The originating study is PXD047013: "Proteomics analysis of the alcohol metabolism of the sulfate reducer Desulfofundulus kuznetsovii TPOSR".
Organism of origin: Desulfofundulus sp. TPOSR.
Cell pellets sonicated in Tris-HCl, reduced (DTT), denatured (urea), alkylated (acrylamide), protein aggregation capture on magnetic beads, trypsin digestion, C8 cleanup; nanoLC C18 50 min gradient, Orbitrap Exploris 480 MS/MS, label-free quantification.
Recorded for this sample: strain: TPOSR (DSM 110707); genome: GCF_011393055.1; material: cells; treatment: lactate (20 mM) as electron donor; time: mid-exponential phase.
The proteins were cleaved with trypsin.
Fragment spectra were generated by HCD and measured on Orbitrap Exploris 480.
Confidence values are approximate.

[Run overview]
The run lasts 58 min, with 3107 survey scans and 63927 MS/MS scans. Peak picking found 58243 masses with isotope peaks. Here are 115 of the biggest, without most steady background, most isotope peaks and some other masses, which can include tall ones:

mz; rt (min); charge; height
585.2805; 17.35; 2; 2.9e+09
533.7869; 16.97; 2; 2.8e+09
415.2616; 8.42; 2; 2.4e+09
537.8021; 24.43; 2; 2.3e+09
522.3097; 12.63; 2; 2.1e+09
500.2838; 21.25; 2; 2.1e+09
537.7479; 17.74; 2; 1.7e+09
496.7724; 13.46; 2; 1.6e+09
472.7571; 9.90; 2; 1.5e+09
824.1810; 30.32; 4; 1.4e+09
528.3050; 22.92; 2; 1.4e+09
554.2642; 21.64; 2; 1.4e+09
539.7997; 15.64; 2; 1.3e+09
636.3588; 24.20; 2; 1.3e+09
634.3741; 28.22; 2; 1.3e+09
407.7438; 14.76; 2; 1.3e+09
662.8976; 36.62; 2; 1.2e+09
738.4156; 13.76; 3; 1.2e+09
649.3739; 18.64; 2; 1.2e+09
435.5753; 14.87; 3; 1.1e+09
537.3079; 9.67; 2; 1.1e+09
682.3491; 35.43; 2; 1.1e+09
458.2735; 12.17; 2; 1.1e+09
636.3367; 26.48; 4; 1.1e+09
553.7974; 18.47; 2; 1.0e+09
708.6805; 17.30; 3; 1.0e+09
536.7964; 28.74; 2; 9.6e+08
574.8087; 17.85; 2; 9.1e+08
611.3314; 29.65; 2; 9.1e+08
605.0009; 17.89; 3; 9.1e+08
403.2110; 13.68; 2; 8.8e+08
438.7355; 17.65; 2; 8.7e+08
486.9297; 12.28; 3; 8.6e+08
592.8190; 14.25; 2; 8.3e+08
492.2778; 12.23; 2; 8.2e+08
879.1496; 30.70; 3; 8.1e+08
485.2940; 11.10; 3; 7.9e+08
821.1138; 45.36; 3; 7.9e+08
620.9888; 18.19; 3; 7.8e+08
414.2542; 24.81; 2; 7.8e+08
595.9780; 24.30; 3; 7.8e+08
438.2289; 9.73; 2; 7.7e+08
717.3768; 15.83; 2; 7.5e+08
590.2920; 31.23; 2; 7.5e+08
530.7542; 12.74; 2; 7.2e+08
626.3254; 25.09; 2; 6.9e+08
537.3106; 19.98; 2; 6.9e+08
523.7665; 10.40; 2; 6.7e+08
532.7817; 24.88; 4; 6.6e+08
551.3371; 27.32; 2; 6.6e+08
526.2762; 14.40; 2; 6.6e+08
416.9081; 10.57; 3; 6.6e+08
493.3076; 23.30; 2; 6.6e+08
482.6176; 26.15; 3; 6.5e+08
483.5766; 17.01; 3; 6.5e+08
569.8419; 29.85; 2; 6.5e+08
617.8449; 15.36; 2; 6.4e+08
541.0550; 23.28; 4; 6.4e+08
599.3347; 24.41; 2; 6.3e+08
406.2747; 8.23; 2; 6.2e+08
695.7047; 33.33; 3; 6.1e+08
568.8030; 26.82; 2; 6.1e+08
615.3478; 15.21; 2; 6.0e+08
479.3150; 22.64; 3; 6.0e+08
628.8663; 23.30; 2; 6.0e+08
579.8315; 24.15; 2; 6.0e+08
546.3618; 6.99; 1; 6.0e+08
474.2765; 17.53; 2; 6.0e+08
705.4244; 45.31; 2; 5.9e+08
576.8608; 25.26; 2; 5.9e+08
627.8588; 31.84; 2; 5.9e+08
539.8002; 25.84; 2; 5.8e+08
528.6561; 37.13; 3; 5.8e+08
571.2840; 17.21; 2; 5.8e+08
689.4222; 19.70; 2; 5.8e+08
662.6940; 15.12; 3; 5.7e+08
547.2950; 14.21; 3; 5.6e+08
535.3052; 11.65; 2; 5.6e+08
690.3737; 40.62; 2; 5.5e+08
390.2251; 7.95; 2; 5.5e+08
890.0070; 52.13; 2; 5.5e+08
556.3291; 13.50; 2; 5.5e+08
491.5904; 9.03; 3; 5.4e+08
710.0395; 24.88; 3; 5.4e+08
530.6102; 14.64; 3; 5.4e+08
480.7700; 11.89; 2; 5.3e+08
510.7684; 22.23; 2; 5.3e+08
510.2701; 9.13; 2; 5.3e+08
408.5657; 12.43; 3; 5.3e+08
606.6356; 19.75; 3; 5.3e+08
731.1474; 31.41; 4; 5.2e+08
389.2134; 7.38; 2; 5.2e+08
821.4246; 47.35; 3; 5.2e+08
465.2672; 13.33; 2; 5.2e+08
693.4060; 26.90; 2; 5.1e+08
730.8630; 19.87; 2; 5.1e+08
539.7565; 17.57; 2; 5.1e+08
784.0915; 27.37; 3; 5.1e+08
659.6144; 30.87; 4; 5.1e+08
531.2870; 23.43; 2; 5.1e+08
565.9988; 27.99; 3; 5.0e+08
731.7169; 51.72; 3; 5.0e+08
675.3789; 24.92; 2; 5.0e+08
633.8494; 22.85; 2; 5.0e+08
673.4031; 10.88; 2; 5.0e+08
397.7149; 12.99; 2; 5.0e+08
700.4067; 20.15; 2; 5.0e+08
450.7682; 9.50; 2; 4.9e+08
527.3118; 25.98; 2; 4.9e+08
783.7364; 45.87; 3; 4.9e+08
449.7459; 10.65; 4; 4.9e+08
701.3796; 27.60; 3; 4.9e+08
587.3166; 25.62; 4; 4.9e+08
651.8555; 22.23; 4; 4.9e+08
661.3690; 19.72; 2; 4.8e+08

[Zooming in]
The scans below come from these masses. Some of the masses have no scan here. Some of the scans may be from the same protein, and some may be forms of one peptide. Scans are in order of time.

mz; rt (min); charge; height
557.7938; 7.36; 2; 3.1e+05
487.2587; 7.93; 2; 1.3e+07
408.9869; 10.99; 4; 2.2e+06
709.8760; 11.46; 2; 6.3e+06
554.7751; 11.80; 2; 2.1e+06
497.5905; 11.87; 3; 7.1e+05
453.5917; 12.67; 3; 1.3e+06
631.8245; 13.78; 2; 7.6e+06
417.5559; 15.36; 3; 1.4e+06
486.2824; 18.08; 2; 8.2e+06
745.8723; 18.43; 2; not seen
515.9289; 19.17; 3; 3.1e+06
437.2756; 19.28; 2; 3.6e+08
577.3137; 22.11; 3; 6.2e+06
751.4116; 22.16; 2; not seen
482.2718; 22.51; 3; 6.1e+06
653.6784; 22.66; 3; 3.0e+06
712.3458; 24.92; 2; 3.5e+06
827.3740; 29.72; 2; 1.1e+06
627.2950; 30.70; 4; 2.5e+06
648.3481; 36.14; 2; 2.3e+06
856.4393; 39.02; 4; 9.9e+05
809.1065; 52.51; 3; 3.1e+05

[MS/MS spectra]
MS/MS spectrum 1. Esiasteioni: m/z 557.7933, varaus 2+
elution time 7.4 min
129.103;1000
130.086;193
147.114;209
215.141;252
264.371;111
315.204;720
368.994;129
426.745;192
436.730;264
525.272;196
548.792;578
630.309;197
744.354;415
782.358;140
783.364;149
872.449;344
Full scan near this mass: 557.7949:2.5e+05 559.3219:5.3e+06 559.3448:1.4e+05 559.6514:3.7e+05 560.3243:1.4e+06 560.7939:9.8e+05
ID: EIKNAEDPAK, probability 99%
Source protein: Acetyl-CoA carboxylase, carboxyltransferase component (SAMN02745219_00002, A0A1M6A4P3, Desulfofundulus thermosubterraneus)
Matched peaks:
- y1-H2O, 129.103
- y1-NH3, 130.086
- y1, 147.114
- a2, 215.141
- y3, 315.204
- y8 2+, 436.730
- precursor-H2O 2+, 548.792
- y6, 630.309
- y7, 744.354
- b7-H2O, 782.358
- b7-NH3, 783.364
- y8, 872.449

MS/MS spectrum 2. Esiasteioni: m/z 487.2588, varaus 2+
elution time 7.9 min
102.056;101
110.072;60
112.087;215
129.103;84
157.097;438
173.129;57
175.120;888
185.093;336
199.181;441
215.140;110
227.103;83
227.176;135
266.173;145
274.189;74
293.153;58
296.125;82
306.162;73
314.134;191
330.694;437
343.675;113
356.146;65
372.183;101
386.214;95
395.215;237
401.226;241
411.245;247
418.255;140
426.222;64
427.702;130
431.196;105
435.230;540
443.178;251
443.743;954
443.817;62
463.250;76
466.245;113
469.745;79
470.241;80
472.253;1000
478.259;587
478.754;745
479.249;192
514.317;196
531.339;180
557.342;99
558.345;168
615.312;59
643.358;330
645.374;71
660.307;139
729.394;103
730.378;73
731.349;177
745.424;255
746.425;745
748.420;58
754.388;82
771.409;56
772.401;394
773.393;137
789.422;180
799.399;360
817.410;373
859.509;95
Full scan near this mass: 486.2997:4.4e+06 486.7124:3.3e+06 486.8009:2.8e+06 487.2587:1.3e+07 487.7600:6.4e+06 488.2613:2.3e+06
ID: SPEEISRR, probability 99%
Source protein: 4Fe-4S dicluster domain-containing protein (GFC01_10160, A0A6N7ISX6, Desulfofundulus thermobenzoicus)
Matched peaks:
- imm(E), 102.056
- imm(R-NH3), 112.087
- a2, 157.097
- y1, 175.120
- b2, 185.093
- PE internal, 227.103
- y4 2+, 266.173
- b3-H2O, 296.125
- b3, 314.134
- y5 2+, 330.694
- PEE internal, 356.146
- y6-H2O 2+, 386.214
- y6 2+, 395.215
- y3-NH3, 401.226
- y3, 418.255
- y7-NH3 2+, 435.230
- b4, 443.178
- y7 2+, 443.743
- precursor-H2O 2+, 478.259
- y4-NH3, 514.317
- y4, 531.339
- y5-NH3, 643.358
- y6-H2O, 771.409
- y6-NH3, 772.401
- y6, 789.422
- b7, 799.399

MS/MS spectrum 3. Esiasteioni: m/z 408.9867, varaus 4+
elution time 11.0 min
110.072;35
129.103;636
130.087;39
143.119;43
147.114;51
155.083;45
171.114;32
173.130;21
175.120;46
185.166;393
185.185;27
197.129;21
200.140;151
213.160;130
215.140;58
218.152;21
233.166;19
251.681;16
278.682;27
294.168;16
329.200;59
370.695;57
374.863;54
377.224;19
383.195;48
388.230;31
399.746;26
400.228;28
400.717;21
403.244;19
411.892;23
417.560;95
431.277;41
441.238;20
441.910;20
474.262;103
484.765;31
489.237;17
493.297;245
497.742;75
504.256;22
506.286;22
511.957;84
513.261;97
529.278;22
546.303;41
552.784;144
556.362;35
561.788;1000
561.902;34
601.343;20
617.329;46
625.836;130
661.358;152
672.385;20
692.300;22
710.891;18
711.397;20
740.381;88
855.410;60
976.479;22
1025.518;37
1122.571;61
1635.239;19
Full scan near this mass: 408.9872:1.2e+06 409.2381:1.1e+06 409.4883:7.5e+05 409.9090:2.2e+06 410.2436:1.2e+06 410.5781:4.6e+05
ID: VLVAKPGLDGHDRGAK, probability 99%
Source protein: Methylmalonyl-CoA mutase (GFC01_09010, A0A6N7IQV1, Desulfofundulus thermobenzoicus)
Matched peaks:
- imm(H), 110.072
- y1-H2O, 129.103
- y1-NH3, 130.087
- VA-CO internal, 143.119
- y1, 147.114
- PG internal, 155.083
- VA internal, 171.114
- a2, 185.166
- y2-H2O, 200.140
- b2, 213.160
- y2, 218.152
- y7 2+, 370.695
- y11 3+, 374.863
- PGLD internal, 383.195
- y12 3+, 417.560
- y4, 431.277
- y13 3+, 441.238
- y14 3+, 474.262
- y10-H2O 2+, 504.256
- y15 3+, 511.957
- y10 2+, 513.261
- y5-NH3, 529.278
- y5, 546.303
- y11-H2O 2+, 552.784
- y11 2+, 561.788
- y12-NH3 2+, 617.329
- y12 2+, 625.836
- y13 2+, 661.358
- y14 2+, 710.891
- y14 2+ M+1, 711.397
- y7, 740.381
- y8, 855.410
- y10, 1025.518
- y11, 1122.571

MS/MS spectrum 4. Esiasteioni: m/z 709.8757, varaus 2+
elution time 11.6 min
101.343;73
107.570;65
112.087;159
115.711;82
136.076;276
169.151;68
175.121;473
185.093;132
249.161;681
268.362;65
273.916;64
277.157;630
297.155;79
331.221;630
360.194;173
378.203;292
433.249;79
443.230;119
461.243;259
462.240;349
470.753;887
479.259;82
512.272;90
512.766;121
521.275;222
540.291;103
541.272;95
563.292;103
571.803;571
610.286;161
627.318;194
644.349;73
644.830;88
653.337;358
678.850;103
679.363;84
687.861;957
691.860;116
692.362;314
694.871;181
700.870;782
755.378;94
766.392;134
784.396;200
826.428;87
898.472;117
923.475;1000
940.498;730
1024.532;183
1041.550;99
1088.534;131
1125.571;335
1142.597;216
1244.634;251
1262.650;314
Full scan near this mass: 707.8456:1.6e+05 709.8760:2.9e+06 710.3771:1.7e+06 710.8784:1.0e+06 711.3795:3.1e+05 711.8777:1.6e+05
ID: LYTTPAQSPERR, probability 99%
Source protein: Isoleucine--tRNA ligase (ileS, A0A1M6CHS0, Desulfofundulus thermosubterraneus)
Matched peaks:
- imm(R-NH3), 112.087
- imm(Y), 136.076
- y1, 175.121
- SP internal, 185.093
- a2, 249.161
- b2, 277.157
- PAQ internal, 297.155
- y2, 331.221
- b3-H2O, 360.194
- b3, 378.203
- b4-H2O, 461.243
- y8-NH3 2+, 462.240
- y8 2+, 470.753
- b4, 479.259
- y9-H2O 2+, 512.272
- y9-NH3 2+, 512.766
- y9 2+, 521.275
- y4-NH3, 540.291
- y10-NH3 2+, 563.292
- y10 2+, 571.803
- PAQSPE internal, 610.286
- y5-NH3, 627.318
- y5, 644.349
- y11-NH3 2+, 644.830
- y11 2+, 653.337
- precursor-H2O 2+, 700.870
- y6-NH3, 755.378
- y7-NH3, 826.428
- y8-NH3, 923.475
- y8, 940.498
- y9-NH3, 1024.532
- y9, 1041.550
- b10, 1088.534
- y10-NH3, 1125.571
- y10, 1142.597
- b11, 1244.634

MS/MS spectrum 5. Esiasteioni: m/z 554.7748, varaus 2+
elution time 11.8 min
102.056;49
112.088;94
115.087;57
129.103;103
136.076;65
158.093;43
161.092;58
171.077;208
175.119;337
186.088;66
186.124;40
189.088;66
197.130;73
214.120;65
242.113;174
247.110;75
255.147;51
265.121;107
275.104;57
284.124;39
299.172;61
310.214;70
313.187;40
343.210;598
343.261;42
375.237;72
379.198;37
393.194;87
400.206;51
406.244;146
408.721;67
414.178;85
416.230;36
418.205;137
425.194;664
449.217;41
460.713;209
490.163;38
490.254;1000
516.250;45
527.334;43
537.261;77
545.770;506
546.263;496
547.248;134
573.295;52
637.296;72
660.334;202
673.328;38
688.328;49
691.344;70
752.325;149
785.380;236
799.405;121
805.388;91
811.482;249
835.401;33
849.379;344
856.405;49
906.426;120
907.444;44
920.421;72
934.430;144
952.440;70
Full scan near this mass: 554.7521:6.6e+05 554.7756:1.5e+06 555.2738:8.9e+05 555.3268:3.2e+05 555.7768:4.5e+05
ID: EYRLENER, probability 99%
Source protein: Cell shape-determining protein MreC (SAMN02745219_01493, A0A1M6FJU9, Desulfofundulus thermosubterraneus)
Matched peaks:
- a1, 102.056
- imm(R-NH3), 112.088
- imm(Y), 136.076
- y1-NH3, 158.093
- y1, 175.119
- a2, 265.121
- b2-H2O, 275.104
- y6-NH3 2+, 400.206
- y6 2+, 408.721
- y3, 418.205
- b3, 449.217
- y7 2+, 490.254
- precursor-H2O 2+, 545.770
- precursor-NH3 2+, 546.263
- y4, 547.248
- y5, 660.334
- b5-H2O, 673.328
- b5, 691.344
- y6-NH3, 799.405
- b6, 805.388
- b7, 934.430
Probable co-eluting peptide: TSAPDM[Oxidation]DSLR, charge 2, m/z 554.75; its peaks: b2 189.088, y3 375.237, y5 637.296, y6 752.325, y7 849.379, y8 920.421

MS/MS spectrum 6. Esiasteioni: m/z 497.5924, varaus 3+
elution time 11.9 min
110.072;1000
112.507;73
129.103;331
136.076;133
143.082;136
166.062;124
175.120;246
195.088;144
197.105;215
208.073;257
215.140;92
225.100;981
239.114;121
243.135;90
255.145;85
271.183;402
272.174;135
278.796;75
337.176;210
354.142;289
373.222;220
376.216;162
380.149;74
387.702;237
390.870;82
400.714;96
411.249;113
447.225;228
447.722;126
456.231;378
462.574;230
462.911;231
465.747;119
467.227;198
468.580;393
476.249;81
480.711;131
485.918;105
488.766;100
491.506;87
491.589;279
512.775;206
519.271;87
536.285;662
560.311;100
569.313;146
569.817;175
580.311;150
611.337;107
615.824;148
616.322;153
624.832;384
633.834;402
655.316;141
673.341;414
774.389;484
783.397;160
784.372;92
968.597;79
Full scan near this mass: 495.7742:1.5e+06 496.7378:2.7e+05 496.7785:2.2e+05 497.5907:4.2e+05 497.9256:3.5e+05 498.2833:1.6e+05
ID: SHELLHTHYTPR, probability 99%
Source protein: NAD(P)-dependent iron-only hydrogenase catalytic subunit (SAMN02745219_01250, A0A1M6EME0, Desulfofundulus thermosubterraneus)
Matched peaks:
- imm(H), 110.072
- imm(Y), 136.076
- y1, 175.120
- a2, 197.105
- EL-CO internal, 215.140
- b2, 225.100
- HT internal, 239.114
- EL internal, 243.135
- y2-NH3, 255.145
- y2, 272.174
- y5 2+, 337.176
- b3, 354.142
- y3, 373.222
- y6 2+, 387.702
- b7-H2O 2+, 400.714
- y7-H2O 2+, 447.225
- y7-NH3 2+, 447.722
- y7 2+, 456.231
- b4, 467.227
- y11 3+, 468.580
- precursor-H2O 3+, 491.589
- y8 2+, 512.775
- y4, 536.285
- y9-H2O 2+, 560.311
- y9 2+, 569.313
- y9 2+ M+1, 569.817
- b5, 580.311
- y10-H2O 2+, 624.832
- y10 2+, 633.834
- y5, 673.341
- y6, 774.389

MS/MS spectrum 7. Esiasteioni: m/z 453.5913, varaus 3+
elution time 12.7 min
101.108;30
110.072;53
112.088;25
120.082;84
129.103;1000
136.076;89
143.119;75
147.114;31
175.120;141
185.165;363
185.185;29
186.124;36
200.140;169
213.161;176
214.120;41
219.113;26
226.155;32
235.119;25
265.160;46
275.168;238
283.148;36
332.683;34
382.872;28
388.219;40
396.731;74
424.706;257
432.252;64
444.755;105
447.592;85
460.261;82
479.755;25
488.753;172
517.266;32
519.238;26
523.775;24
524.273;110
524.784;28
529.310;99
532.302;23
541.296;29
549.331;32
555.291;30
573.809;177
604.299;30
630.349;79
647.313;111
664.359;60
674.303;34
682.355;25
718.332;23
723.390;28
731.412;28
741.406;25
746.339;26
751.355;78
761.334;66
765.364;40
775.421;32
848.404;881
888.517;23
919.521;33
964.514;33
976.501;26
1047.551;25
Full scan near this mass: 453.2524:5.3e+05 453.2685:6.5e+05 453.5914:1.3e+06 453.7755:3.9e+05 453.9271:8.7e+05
ID: VLVAKPGLDGHD[Dehydrated]R, probability 45%; or VLVAKPGLD[Dehydrated]GHDR, probability 40%; or none of these, probability 15%
Source protein: Methylmalonyl-CoA mutase (GFC01_09010, A0A6N7IQV1, Desulfofundulus thermobenzoicus)
Matched peaks (first sequence):
- imm(K), 101.108
- imm(H), 110.072
- imm(R-NH3), 112.088
- y1, 175.120
- a2, 185.165
- AK internal, 200.140
- b2, 213.161
- KP internal, 226.155
- y11 3+, 382.872
- y8 2+, 424.706
- precursor-H2O 3+, 447.592
- y9-H2O 2+, 479.755
- y9 2+, 488.753
- y10 2+, 524.273
- y11 2+, 573.809
- y12 2+, 630.349
- y7, 751.355
- y8, 848.404
- y9, 976.501
- y10, 1047.551

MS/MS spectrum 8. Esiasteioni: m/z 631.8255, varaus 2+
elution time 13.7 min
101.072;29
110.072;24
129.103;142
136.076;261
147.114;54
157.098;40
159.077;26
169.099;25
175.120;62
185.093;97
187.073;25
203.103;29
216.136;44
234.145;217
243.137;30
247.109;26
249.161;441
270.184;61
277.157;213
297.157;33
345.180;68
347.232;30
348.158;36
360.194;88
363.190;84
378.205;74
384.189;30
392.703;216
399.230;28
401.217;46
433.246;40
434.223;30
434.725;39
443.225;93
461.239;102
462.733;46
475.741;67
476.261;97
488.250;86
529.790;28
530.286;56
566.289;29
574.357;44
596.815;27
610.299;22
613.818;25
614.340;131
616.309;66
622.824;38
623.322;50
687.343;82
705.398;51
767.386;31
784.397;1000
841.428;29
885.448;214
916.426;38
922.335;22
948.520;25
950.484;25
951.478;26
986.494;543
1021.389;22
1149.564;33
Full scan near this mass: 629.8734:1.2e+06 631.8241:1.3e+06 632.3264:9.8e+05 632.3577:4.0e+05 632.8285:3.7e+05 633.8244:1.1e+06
Against scan 4, this peptide measures about 156.10 Da lighter. Recurring here: scan 4's b2, b3 and y1. Moved by the same mass, divided by the ion's charge: that scan's y5 to 488.250 (y4 here), y8 to 784.397 (y7 here), y8 2+ to 392.703 (y7 2+ here), y9 to 885.448 (y8 here), y9 2+ to 443.225 (y8 2+ here).
ID: LYTTPAQSPER, probability 99%
Source protein: Isoleucine--tRNA ligase (ileS, A0A1M6CHS0, Desulfofundulus thermosubterraneus)
Matched peaks:
- imm(Q), 101.072
- imm(Y), 136.076
- SP-CO internal, 157.098
- PA internal, 169.099
- y1, 175.120
- SP internal, 185.093
- TT internal, 203.103
- a2, 249.161
- b2, 277.157
- PAQ internal, 297.157
- b3-H2O, 360.194
- b3, 378.205
- y3-NH3, 384.189
- y7 2+, 392.703
- y3, 401.217
- y8-H2O 2+, 434.223
- y8 2+, 443.225
- b4-H2O, 461.239
- y4, 488.250
- y5, 616.309
- precursor-H2O 2+, 622.824
- precursor-H2O 2+ M+1, 623.322
- y6, 687.343
- y7, 784.397
- y8, 885.448
- y9, 986.494
- y10, 1149.564

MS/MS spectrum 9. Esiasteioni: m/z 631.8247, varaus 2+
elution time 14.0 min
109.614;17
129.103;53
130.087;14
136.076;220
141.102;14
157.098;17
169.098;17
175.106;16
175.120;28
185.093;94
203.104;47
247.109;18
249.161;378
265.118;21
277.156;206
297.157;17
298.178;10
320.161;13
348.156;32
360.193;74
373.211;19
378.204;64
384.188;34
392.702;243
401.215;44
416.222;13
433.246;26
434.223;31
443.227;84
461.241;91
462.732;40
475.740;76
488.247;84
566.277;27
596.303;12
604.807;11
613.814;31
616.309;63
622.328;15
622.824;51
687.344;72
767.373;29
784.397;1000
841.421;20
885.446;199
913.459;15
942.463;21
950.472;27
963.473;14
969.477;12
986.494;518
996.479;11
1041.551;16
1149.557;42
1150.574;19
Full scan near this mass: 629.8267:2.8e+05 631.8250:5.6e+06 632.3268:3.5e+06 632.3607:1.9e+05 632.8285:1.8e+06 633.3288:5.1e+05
Same precursor as scan 8 and at about the same time. The peaks in common include that scan's y5, y6, y7, y7 2+, y8, y8 2+, y9 and y10.
ID: LYTTPAQSPER, probability 99%
Source protein: Isoleucine--tRNA ligase (ileS, A0A1M6CHS0, Desulfofundulus thermosubterraneus)
Matched peaks:
- imm(Y), 136.076
- PA-CO internal, 141.102
- SP-CO internal, 157.098
- PA internal, 169.098
- y1, 175.120
- SP internal, 185.093
- TT internal, 203.104
- YT-H2O internal, 247.109
- a2, 249.161
- YT internal, 265.118
- b2, 277.156
- PAQ internal, 297.157
- b3-H2O, 360.193
- b3, 378.204
- y3-NH3, 384.188
- y7 2+, 392.702
- y3, 401.215
- y8-H2O 2+, 434.223
- y8 2+, 443.227
- b4-H2O, 461.241
- y4, 488.247
- y10-H2O 2+, 566.277
- y5, 616.309
- precursor-H2O 2+, 622.824
- y6, 687.344
- y7-NH3, 767.373
- y7, 784.397
- y8, 885.446
- b9-NH3, 942.463
- y9, 986.494
- y10, 1149.557

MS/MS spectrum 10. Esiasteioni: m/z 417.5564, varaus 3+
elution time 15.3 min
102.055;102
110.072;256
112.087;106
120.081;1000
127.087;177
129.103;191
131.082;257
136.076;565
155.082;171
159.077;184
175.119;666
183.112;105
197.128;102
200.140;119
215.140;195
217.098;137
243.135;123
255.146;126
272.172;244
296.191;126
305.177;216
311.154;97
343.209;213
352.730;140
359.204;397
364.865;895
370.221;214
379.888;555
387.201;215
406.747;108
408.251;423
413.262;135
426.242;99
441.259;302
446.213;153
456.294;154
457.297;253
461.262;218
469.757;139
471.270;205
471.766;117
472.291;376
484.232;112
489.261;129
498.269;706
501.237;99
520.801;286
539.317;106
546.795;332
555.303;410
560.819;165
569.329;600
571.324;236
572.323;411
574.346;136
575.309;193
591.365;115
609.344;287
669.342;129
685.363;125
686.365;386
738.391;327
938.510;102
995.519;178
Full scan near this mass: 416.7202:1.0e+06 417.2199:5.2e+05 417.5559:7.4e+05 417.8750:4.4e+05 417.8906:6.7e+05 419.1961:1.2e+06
ID: TGPGSIEHLSPR, probability 99%
Source protein: Cobalt-precorrin 3 C17-methyltransferase (SAMN02745219_00950, A0A1M6DKQ3, Desulfofundulus thermosubterraneus)
Matched peaks:
- imm(E), 102.055
- imm(H), 110.072
- imm(R-NH3), 112.087
- a2, 131.082
- b2, 159.077
- y1, 175.119
- y2-NH3, 255.146
- y2, 272.172
- y5 2+, 305.177
- y3, 359.204
- y10 3+, 364.865
- y7 2+, 426.242
- y8 2+, 469.757
- y4, 472.291
- y9-H2O 2+, 489.261
- y9 2+, 498.269
- y10 2+, 546.795
- y11 2+, 575.309
- y5, 609.344
- y6, 738.391
- y8, 938.510

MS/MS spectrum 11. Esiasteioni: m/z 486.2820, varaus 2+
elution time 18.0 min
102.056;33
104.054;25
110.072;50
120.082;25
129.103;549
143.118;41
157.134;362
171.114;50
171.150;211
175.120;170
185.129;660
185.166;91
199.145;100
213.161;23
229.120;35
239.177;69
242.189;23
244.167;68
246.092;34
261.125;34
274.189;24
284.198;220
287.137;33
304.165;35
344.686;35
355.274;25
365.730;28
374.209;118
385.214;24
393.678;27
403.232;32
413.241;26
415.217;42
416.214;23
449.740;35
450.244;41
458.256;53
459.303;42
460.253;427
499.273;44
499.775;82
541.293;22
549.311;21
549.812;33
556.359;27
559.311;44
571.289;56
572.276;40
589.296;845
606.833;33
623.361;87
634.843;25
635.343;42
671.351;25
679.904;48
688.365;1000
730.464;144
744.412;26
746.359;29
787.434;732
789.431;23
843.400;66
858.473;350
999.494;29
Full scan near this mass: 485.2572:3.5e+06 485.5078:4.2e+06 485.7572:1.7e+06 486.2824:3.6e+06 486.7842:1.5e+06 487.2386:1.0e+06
ID: LAVVEGVER, probability 99%
Source protein: UDP-N-acetylglucosamine 1-carboxyvinyltransferase (murA, A0A1M6D9B2, Desulfofundulus thermosubterraneus)
Matched peaks:
- imm(E), 102.056
- AV-CO internal, 143.118
- a2, 157.134
- AV internal, 171.114
- VV-CO internal, 171.150
- y1, 175.120
- b2, 185.129
- VV internal, 199.145
- VE internal, 229.120
- b3, 284.198
- y2-NH3, 287.137
- y2, 304.165
- y6 2+, 344.686
- y3, 403.232
- y4, 460.253
- y5-H2O, 571.289
- y5-NH3, 572.276
- y5, 589.296
- y6, 688.365
- y7, 787.434
- y8, 858.473

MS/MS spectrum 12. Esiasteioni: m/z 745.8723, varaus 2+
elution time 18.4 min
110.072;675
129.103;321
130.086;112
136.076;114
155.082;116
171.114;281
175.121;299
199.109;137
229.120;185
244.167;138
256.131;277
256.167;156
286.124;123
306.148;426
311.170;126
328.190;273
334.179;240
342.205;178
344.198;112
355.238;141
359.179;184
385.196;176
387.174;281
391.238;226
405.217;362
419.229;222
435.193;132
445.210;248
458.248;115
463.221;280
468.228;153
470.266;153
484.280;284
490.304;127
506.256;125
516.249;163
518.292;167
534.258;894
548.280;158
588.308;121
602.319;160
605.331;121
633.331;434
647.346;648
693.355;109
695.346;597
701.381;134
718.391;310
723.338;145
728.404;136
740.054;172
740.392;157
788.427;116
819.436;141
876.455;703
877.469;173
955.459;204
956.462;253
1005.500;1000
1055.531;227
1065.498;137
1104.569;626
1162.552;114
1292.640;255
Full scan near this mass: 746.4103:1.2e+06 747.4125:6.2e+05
ID: TPGMVEGTAGSAGSLR, probability 99%
Source protein: Cell shape-determining protein MreC (SAMN02745219_01493, A0A1M6FJU9, Desulfofundulus thermosubterraneus)
Matched peaks:
- a2, 171.114
- y1, 175.121
- b2, 199.109
- b3, 256.131
- PGM internal, 286.124
- a4, 359.179
- b4, 387.174
- b5-H2O, 468.228
- y7, 647.346
- y15 2+, 695.346
- y8, 718.391
- y9, 819.436
- y10, 876.455
- y11, 1005.500
- y12, 1104.569
- y14, 1292.640

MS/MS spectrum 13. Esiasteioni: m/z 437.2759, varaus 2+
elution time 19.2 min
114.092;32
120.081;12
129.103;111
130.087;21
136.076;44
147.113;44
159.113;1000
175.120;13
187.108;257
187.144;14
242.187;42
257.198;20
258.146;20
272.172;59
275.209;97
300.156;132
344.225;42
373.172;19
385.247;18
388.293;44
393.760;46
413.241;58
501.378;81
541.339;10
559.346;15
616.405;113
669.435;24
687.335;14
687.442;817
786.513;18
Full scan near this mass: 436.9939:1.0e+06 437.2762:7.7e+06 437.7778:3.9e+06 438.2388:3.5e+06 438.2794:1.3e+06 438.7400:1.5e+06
ID: VSAVELKK, probability 60%; or SVAVELKK, probability 35%
Source protein: Isoleucine--tRNA ligase (ileS, A0A1M6CHS0, Desulfofundulus thermosubterraneus), if the peptide is right
Matched peaks (first sequence):
- y1-H2O, 129.103
- y1-NH3, 130.087
- y1, 147.113
- a2, 159.113
- b2, 187.108
- LK internal, 242.187
- y2-H2O, 257.198
- b3, 258.146
- y2, 275.209
- AVE internal, 300.156
- y6 2+, 344.225
- y3, 388.293
- AVEL internal, 413.241
- y5, 616.405
- y6-H2O, 669.435
- y6, 687.442

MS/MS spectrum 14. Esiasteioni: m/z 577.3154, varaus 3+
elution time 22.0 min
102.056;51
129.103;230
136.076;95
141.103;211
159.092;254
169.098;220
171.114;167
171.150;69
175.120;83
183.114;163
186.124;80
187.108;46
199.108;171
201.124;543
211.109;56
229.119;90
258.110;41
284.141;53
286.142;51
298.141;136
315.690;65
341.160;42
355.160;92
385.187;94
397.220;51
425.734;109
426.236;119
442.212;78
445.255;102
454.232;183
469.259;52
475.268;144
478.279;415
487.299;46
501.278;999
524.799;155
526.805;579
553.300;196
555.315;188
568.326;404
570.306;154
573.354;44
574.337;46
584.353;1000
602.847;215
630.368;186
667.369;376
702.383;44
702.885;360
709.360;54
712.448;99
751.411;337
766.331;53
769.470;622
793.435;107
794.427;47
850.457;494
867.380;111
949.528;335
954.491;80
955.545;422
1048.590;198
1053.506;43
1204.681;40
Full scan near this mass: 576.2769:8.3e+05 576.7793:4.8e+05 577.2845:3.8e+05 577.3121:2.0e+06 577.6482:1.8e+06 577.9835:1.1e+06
ID: EVPAEGVVVGYGKVNGR, probability 99%
Source protein: Acetyl-CoA carboxylase, carboxyltransferase component (SAMN02745219_00002, A0A1M6A4P3, Desulfofundulus thermosubterraneus)
Matched peaks:
- a1, 102.056
- imm(Y), 136.076
- y1, 175.120
- a2, 201.124
- b2-H2O, 211.109
- b2, 229.119
- AEG internal, 258.110
- EGV internal, 286.142
- PAE internal, 298.141
- y6 2+, 315.690
- PAEG internal, 355.160
- y7 2+, 397.220
- y8 2+, 425.734
- y8 2+ M+1, 426.236
- y4, 445.255
- PAEGV internal, 454.232
- y9 2+, 475.268
- y15 3+, 501.278
- y10 2+, 524.799
- PAEGVV internal, 553.300
- y5, 573.354
- y11 2+, 574.337
- y12 2+, 602.847
- y6, 630.368
- y13 2+, 667.369
- y14 2+, 702.885
- y15 2+, 751.411
- y7, 793.435
- y8, 850.457
- y9, 949.528
- y10, 1048.590
- y12, 1204.681

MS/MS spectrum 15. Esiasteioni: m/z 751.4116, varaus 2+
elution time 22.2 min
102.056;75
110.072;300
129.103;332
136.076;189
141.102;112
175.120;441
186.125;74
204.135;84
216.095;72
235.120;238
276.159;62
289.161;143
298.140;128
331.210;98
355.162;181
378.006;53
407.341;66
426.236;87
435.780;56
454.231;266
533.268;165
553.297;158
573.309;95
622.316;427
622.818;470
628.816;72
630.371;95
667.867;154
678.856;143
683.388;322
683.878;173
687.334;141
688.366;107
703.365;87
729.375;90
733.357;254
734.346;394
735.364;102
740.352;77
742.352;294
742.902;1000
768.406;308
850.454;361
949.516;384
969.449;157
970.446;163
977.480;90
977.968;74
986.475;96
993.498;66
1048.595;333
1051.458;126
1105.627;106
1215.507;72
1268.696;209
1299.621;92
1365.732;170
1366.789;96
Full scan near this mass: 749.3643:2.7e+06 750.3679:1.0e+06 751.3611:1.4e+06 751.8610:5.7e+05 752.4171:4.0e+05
Relative to scan 14, this peptide measures about 228.12 Da lighter. Recurring here: that scan's y1, y6, y8, y9 and y10.
ID: PAEGVVVGYGKVNGR, probability 98%
Source protein: Acetyl-CoA carboxylase, carboxyltransferase component (SAMN02745219_00002, A0A1M6A4P3, Desulfofundulus thermosubterraneus)
Matched peaks:
- imm(E), 102.056
- imm(Y), 136.076
- a2, 141.102
- y1, 175.120
- b3, 298.140
- b4, 355.162
- a5, 426.236
- b5, 454.231
- b6, 553.297
- y6, 630.371
- precursor-NH3 2+, 742.902
- y8, 850.454
- y9, 949.516
- y10, 1048.595

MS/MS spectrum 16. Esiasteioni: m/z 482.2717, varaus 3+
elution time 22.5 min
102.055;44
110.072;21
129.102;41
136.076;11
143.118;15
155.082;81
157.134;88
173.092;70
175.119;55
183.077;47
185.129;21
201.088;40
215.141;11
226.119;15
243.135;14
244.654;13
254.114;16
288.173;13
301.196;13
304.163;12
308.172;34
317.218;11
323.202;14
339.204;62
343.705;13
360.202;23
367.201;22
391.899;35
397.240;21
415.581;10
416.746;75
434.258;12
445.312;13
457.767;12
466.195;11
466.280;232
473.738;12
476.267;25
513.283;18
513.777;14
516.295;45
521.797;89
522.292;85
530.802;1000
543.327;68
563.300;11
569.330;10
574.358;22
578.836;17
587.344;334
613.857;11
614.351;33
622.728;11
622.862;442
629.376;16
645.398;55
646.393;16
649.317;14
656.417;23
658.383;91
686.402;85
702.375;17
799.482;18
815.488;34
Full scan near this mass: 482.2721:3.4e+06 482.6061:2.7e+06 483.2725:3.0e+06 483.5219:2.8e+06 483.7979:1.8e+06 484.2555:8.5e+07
ID: EAAIEVIREKMR, probability 99%
Source protein: Fructose-bisphosphate aldolase, class II (SAMN02745219_02846, A0A1M6KCB1, Desulfofundulus thermosubterraneus)
Matched peaks:
- a1, 102.055
- AI-CO internal, 157.134
- a2, 173.092
- y1, 175.119
- b2-H2O, 183.077
- AI internal, 185.129
- b2, 201.088
- IE-CO internal, 215.141
- IE internal, 243.135
- b3-H2O, 254.114
- y5 2+, 360.202
- b4-H2O, 367.201
- y9 3+, 391.899
- y10 3+, 415.581
- y6 2+, 416.746
- y3, 434.258
- y7-NH3 2+, 457.767
- y7 2+, 466.280
- precursor-H2O 3+, 476.267
- y8-H2O 2+, 521.797
- y8-NH3 2+, 522.292
- y8 2+, 530.802
- y4, 563.300
- y9-NH3 2+, 578.836
- y9 2+, 587.344
- y10-H2O 2+, 613.857
- y10-NH3 2+, 614.351
- y10 2+, 622.862
- y11 2+, 658.383
- y5-NH3, 702.375

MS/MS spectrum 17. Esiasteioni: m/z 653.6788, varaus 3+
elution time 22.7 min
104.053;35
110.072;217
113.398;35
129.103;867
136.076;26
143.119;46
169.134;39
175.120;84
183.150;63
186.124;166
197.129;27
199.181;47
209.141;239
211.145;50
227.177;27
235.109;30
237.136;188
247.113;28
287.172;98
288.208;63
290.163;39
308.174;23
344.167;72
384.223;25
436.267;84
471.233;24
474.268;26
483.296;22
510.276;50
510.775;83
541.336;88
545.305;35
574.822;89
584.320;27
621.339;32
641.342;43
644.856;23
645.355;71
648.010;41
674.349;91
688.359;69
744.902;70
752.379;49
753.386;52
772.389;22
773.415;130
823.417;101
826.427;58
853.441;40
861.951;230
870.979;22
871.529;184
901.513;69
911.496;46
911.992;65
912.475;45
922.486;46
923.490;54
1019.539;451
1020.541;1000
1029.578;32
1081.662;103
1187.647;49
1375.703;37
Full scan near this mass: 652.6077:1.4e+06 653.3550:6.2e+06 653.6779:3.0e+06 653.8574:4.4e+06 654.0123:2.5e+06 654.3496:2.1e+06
ID: HVAYLGMGTQKVEQEIR, probability 99%
Source protein: Replication restart protein PriA (priA, A0A1M6BQB5, Desulfofundulus thermosubterraneus)
Matched peaks:
- imm(M), 104.053
- imm(H), 110.072
- imm(Y), 136.076
- y1, 175.120
- a2, 209.141
- b2, 237.136
- y2, 288.208
- b3-H2O, 290.163
- b3, 308.174
- b4, 471.233
- y4, 545.305
- b5, 584.320
- b6, 641.342
- precursor-NH3 3+, 648.010
- y5, 674.349
- y12 2+, 688.359
- y13 2+, 744.902
- b7, 772.389
- y6, 773.415
- y14 2+, 826.427
- y15-NH3 2+, 853.441
- y15 2+, 861.951
- y7, 901.513
- y16 2+, 911.496
- y16 2+ M+1, 911.992
- y8, 1029.578
- y10, 1187.647
- y12, 1375.703
Probable co-eluting peptide: TGKPVAMFGIER, charge 2, m/z 653.36; its peaks: b3 287.172, b4 384.223, y4 474.268, b5 483.296, y5 621.339, y6 752.379, y7 823.417, y8 922.486, y9 1019.539

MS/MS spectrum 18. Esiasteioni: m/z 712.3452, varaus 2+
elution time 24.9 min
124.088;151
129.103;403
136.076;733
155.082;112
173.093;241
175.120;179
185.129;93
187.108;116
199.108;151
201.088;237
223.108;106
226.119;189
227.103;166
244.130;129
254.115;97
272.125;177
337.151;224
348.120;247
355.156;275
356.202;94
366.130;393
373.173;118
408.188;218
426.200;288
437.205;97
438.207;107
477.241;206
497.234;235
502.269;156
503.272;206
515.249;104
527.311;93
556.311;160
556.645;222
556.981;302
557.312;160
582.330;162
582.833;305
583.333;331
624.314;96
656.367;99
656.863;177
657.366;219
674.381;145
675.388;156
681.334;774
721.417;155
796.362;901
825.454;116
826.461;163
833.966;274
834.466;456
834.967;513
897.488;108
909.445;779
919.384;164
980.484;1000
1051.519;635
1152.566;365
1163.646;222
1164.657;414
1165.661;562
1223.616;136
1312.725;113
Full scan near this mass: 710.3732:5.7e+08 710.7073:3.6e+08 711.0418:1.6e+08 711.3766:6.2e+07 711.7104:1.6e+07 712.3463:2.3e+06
ID: EAATAALDGFSGTGR, probability 99%
Source protein: Replication restart protein PriA (priA, A0A1M6BQB5, Desulfofundulus thermosubterraneus)
Matched peaks:
- a2, 173.093
- y1, 175.120
- AL internal, 185.129
- b2, 201.088
- a3, 244.130
- b3-H2O, 254.115
- b3, 272.125
- b4, 373.173
- b5-H2O, 426.200
- y5, 477.241
- b6-H2O, 497.234
- b6, 515.249
- y6, 624.314
- y7, 681.334
- y8, 796.362
- y9, 909.445
- y10, 980.484
- y11, 1051.519
- y12, 1152.566
- y13, 1223.616

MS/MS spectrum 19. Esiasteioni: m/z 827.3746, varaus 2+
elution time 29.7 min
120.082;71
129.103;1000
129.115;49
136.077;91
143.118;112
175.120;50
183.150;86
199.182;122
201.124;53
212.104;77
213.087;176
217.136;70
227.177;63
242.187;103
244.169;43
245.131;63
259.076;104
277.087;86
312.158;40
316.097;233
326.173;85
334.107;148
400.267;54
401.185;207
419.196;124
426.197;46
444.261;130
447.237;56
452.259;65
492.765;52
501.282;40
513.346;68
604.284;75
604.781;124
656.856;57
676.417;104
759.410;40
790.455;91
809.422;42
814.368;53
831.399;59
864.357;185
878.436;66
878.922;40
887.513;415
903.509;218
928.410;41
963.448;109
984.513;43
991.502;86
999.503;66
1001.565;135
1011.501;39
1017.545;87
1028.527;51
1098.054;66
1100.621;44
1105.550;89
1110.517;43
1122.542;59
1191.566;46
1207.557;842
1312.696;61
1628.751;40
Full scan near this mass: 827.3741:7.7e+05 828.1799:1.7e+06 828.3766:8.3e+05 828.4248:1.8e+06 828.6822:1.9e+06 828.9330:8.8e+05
ID: EM[Oxidation]GIPFVGMNDSGGAR, probability 99%
Source protein: Acetyl-CoA carboxylase, carboxyltransferase component (SAMN02745219_00002, A0A1M6A4P3, Desulfofundulus thermosubterraneus)
Matched peaks:
- imm(F), 120.082
- imm(R), 129.115
- y1, 175.120
- b2-CH4SO, 213.087
- b2-H2O, 259.076
- b2, 277.087
- b3-H2O, 316.097
- b3, 334.107
- y5, 447.237
- y12 2+, 604.284
- y9, 864.357
- y10, 963.448
- y11, 1110.517
- y12, 1207.557

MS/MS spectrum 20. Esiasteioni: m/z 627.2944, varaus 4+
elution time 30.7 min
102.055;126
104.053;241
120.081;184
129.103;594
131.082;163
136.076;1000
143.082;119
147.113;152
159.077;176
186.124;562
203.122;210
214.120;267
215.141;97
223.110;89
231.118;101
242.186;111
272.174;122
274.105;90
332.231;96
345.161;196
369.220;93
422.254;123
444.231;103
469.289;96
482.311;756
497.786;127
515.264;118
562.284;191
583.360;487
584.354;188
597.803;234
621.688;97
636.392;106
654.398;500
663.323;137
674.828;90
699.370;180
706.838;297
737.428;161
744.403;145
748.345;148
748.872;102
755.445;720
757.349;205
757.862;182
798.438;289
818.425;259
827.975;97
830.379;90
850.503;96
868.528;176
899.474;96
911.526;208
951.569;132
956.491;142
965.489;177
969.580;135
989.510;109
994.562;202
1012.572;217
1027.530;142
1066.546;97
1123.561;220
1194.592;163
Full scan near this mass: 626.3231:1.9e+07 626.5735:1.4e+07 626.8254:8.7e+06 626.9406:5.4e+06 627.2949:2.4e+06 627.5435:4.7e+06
ID: NVMVAAEDYTSMAGTFGEYHGKK, probability 99%
Source protein: Acetyl-CoA carboxylase, carboxyltransferase component (SAMN02745219_00002, A0A1M6A4P3, Desulfofundulus thermosubterraneus)
Matched peaks:
- imm(E), 102.055
- imm(M), 104.053
- imm(F), 120.081
- y1-H2O, 129.103
- imm(Y), 136.076
- y1, 147.113
- a2, 186.124
- b2, 214.120
- y3, 332.231
- b3, 345.161
- b4, 444.231
- y4, 469.289
- b5, 515.264
- y10 2+, 562.284
- y11 2+, 597.803
- y12 2+, 663.323
- y13 2+, 706.838
- y7, 818.425
- b8, 830.379
- y8, 965.489
- y9, 1066.546
- y10, 1123.561
- y11, 1194.592

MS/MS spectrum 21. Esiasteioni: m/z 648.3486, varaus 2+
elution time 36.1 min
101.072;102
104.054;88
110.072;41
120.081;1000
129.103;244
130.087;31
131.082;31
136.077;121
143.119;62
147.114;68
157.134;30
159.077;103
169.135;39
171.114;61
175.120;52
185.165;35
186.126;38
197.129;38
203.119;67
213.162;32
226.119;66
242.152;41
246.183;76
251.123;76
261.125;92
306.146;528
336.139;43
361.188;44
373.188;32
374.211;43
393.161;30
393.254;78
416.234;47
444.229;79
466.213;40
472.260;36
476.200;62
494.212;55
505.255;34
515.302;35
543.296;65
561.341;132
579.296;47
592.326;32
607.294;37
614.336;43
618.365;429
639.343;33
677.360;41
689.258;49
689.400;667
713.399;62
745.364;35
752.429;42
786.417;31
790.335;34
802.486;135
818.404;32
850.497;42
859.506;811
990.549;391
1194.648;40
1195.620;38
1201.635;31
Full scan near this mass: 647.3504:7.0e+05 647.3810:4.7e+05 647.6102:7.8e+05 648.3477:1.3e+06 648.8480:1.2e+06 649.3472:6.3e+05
ID: TGFMGIAGPAFVK, probability 99%
Source protein: Acetyl-CoA carboxylase, carboxyltransferase component (SAMN02745219_00002, A0A1M6A4P3, Desulfofundulus thermosubterraneus)
Matched peaks:
- imm(M), 104.054
- imm(F), 120.081
- y1-H2O, 129.103
- y1-NH3, 130.087
- a2, 131.082
- GI-CO internal, 143.119
- y1, 147.114
- b2, 159.077
- GI internal, 171.114
- AGP internal, 226.119
- GIA internal, 242.152
- y2, 246.183
- b3, 306.146
- GFM internal, 336.139
- GPAF internal, 373.188
- GFMG internal, 393.161
- y3, 393.254
- a5, 466.213
- b5-H2O, 476.200
- b5, 494.212
- y5, 561.341
- a6, 579.296
- b6, 607.294
- y6, 618.365
- precursor-H2O 2+, 639.343
- y7, 689.400
- y8, 802.486
- y9, 859.506
- y10, 990.549
- y12, 1194.648

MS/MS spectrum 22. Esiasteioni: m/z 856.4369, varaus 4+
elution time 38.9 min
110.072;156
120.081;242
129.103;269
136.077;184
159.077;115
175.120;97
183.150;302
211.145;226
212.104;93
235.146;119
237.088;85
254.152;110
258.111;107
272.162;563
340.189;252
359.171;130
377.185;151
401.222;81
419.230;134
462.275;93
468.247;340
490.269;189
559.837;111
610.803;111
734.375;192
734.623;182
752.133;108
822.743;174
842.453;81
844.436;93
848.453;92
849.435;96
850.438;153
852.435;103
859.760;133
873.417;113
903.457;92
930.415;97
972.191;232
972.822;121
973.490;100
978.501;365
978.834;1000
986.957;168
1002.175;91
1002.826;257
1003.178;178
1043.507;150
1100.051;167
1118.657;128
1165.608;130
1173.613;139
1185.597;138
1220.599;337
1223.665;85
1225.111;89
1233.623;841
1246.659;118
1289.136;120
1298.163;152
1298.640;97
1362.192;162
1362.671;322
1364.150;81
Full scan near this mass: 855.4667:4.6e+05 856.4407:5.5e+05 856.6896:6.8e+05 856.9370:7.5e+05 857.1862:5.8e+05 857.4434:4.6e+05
ID: SAIFAPLEQPGLIILDEEHEPSYKQEESPR, probability 90%
Source protein: Replication restart protein PriA (priA, A0A1M6BQB5, Desulfofundulus thermosubterraneus)
Matched peaks:
- imm(H), 110.072
- imm(F), 120.081
- imm(Y), 136.077
- b2, 159.077
- y1, 175.120
- PL-CO internal, 183.150
- PL internal, 211.145
- b3-H2O, 254.152
- EQ internal, 258.111
- b3, 272.162
- PLE internal, 340.189
- b4-H2O, 401.222
- b4, 419.230
- a5, 462.275
- PLEQ internal, 468.247
- b5, 490.269
- y10 2+, 610.803
- y21 3+, 822.743
- y15 2+, 930.415
- y25 3+, 978.501
- y25 3+ M+1, 978.834
- y16 2+, 986.957
- y26 3+, 1002.175
- y17 2+, 1043.507
- y18 2+, 1100.051
- b22-NH3 2+, 1185.597
- y10, 1220.599
- y21-NH3 2+, 1225.111
- y21 2+, 1233.623
- y22-NH3 2+, 1289.136
- y23 2+, 1362.192

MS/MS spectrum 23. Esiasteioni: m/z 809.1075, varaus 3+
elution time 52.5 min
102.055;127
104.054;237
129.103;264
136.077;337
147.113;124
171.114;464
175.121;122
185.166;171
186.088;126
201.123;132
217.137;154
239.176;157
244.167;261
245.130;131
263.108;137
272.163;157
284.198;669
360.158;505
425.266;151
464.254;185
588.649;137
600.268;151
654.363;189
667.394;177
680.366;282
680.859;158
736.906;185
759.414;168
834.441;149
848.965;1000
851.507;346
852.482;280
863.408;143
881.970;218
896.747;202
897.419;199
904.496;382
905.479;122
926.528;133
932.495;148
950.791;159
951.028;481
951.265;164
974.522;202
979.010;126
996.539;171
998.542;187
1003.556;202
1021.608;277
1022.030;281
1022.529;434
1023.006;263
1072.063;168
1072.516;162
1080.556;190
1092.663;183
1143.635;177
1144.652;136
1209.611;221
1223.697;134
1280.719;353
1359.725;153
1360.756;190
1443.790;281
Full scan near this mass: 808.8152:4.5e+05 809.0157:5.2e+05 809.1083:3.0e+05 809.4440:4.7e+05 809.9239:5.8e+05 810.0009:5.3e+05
ID: VALVSSGDPGVYGMAGLALEILHR, probability 99%
Source protein: Cobalt-precorrin 3 C17-methyltransferase (SAMN02745219_00950, A0A1M6DKQ3, Desulfofundulus thermosubterraneus)
Matched peaks:
- imm(E), 102.055
- imm(M), 104.054
- imm(Y), 136.077
- b2, 171.114
- y1, 175.121
- b3, 284.198
- y3, 425.266
- y5, 667.394
- y16 2+, 848.965
- y7, 851.507
- y9, 1021.608
- y20 2+, 1022.030
- y20 2+ M+1, 1022.529
- y10, 1092.663
- y11, 1223.697
- y12, 1280.719
- y13, 1443.790

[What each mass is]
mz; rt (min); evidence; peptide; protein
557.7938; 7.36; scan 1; EIKNAEDPAK; Acetyl-CoA carboxylase, carboxyltransferase component (A0A1M6A4P3)
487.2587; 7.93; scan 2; SPEEISRR; 4Fe-4S dicluster domain-containing protein (A0A6N7ISX6)
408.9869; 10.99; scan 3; VLVAKPGLDGHDRGAK; Methylmalonyl-CoA mutase (A0A6N7IQV1)
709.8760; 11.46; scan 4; LYTTPAQSPERR; ileS
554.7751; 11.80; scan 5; EYRLENER; Cell shape-determining protein MreC (A0A1M6FJU9)
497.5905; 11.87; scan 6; SHELLHTHYTPR; NAD(P)-dependent iron-only hydrogenase catalytic subunit (A0A1M6EME0)
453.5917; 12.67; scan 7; VLVAKPGLDGHD[Dehydrated]R (site uncertain); Methylmalonyl-CoA mutase (A0A6N7IQV1)
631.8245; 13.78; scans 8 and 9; LYTTPAQSPER; ileS
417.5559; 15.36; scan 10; TGPGSIEHLSPR; Cobalt-precorrin 3 C17-methyltransferase (A0A1M6DKQ3)
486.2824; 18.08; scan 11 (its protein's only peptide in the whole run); LAVVEGVER; murA (rests on one peptide)
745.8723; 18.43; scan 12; TPGMVEGTAGSAGSLR; Cell shape-determining protein MreC (A0A1M6FJU9)
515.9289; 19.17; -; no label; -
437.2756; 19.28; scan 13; VSAVELKK (uncertain); ileS, if the peptide is right
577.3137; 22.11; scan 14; EVPAEGVVVGYGKVNGR; Acetyl-CoA carboxylase, carboxyltransferase component (A0A1M6A4P3)
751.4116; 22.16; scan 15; PAEGVVVGYGKVNGR; Acetyl-CoA carboxylase, carboxyltransferase component (A0A1M6A4P3)
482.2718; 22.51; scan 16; EAAIEVIREKMR; Fructose-bisphosphate aldolase, class II (A0A1M6KCB1)
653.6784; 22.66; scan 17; HVAYLGMGTQKVEQEIR; priA
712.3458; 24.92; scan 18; EAATAALDGFSGTGR; priA
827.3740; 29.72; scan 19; EM[Oxidation]GIPFVGMNDSGGAR; Acetyl-CoA carboxylase, carboxyltransferase component (A0A1M6A4P3)
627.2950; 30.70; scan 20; NVMVAAEDYTSMAGTFGEYHGKK; Acetyl-CoA carboxylase, carboxyltransferase component (A0A1M6A4P3)
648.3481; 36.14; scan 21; TGFMGIAGPAFVK; Acetyl-CoA carboxylase, carboxyltransferase component (A0A1M6A4P3)
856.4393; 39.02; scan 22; SAIFAPLEQPGLIILDEEHEPSYKQEESPR; priA
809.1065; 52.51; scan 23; VALVSSGDPGVYGMAGLALEILHR; Cobalt-precorrin 3 C17-methyltransferase (A0A1M6DKQ3)

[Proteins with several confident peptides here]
- Scans 1, 14, 15, 19, 20 and 21: 6 peptides of Acetyl-CoA carboxylase, carboxyltransferase component (SAMN02745219_00002, A0A1M6A4P3, Desulfofundulus thermosubterraneus). These scans cover residues 67-106, 116-131, 186-198 and 442-451 of its 513 residues.
- Scans 3 and 7: 2 peptides of Methylmalonyl-CoA mutase (GFC01_09010, A0A6N7IQV1, Desulfofundulus thermobenzoicus). These scans cover residues 8-23 of its 134 residues.
- Scans 4, 8 and 9: 2 peptides of Isoleucine--tRNA ligase (ileS, A0A1M6CHS0, Desulfofundulus thermosubterraneus). These scans cover residues 730-741 of its 931 residues. Scan 13 may belong here too.
- Scans 5 and 12: 2 peptides of Cell shape-determining protein MreC (SAMN02745219_01493, A0A1M6FJU9, Desulfofundulus thermosubterraneus). These scans cover residues 92-99 and 190-205 of its 278 residues.
- Scans 10 and 23: 2 peptides of Cobalt-precorrin 3 C17-methyltransferase (SAMN02745219_00950, A0A1M6DKQ3, Desulfofundulus thermosubterraneus). These scans cover residues 4-15 and 70-93 of its 240 residues.
- Scans 17, 18 and 22: 3 peptides of Replication restart protein PriA (priA, A0A1M6BQB5, Desulfofundulus thermosubterraneus). These scans cover residues 305-334, 486-502 and 703-717 of its 733 residues.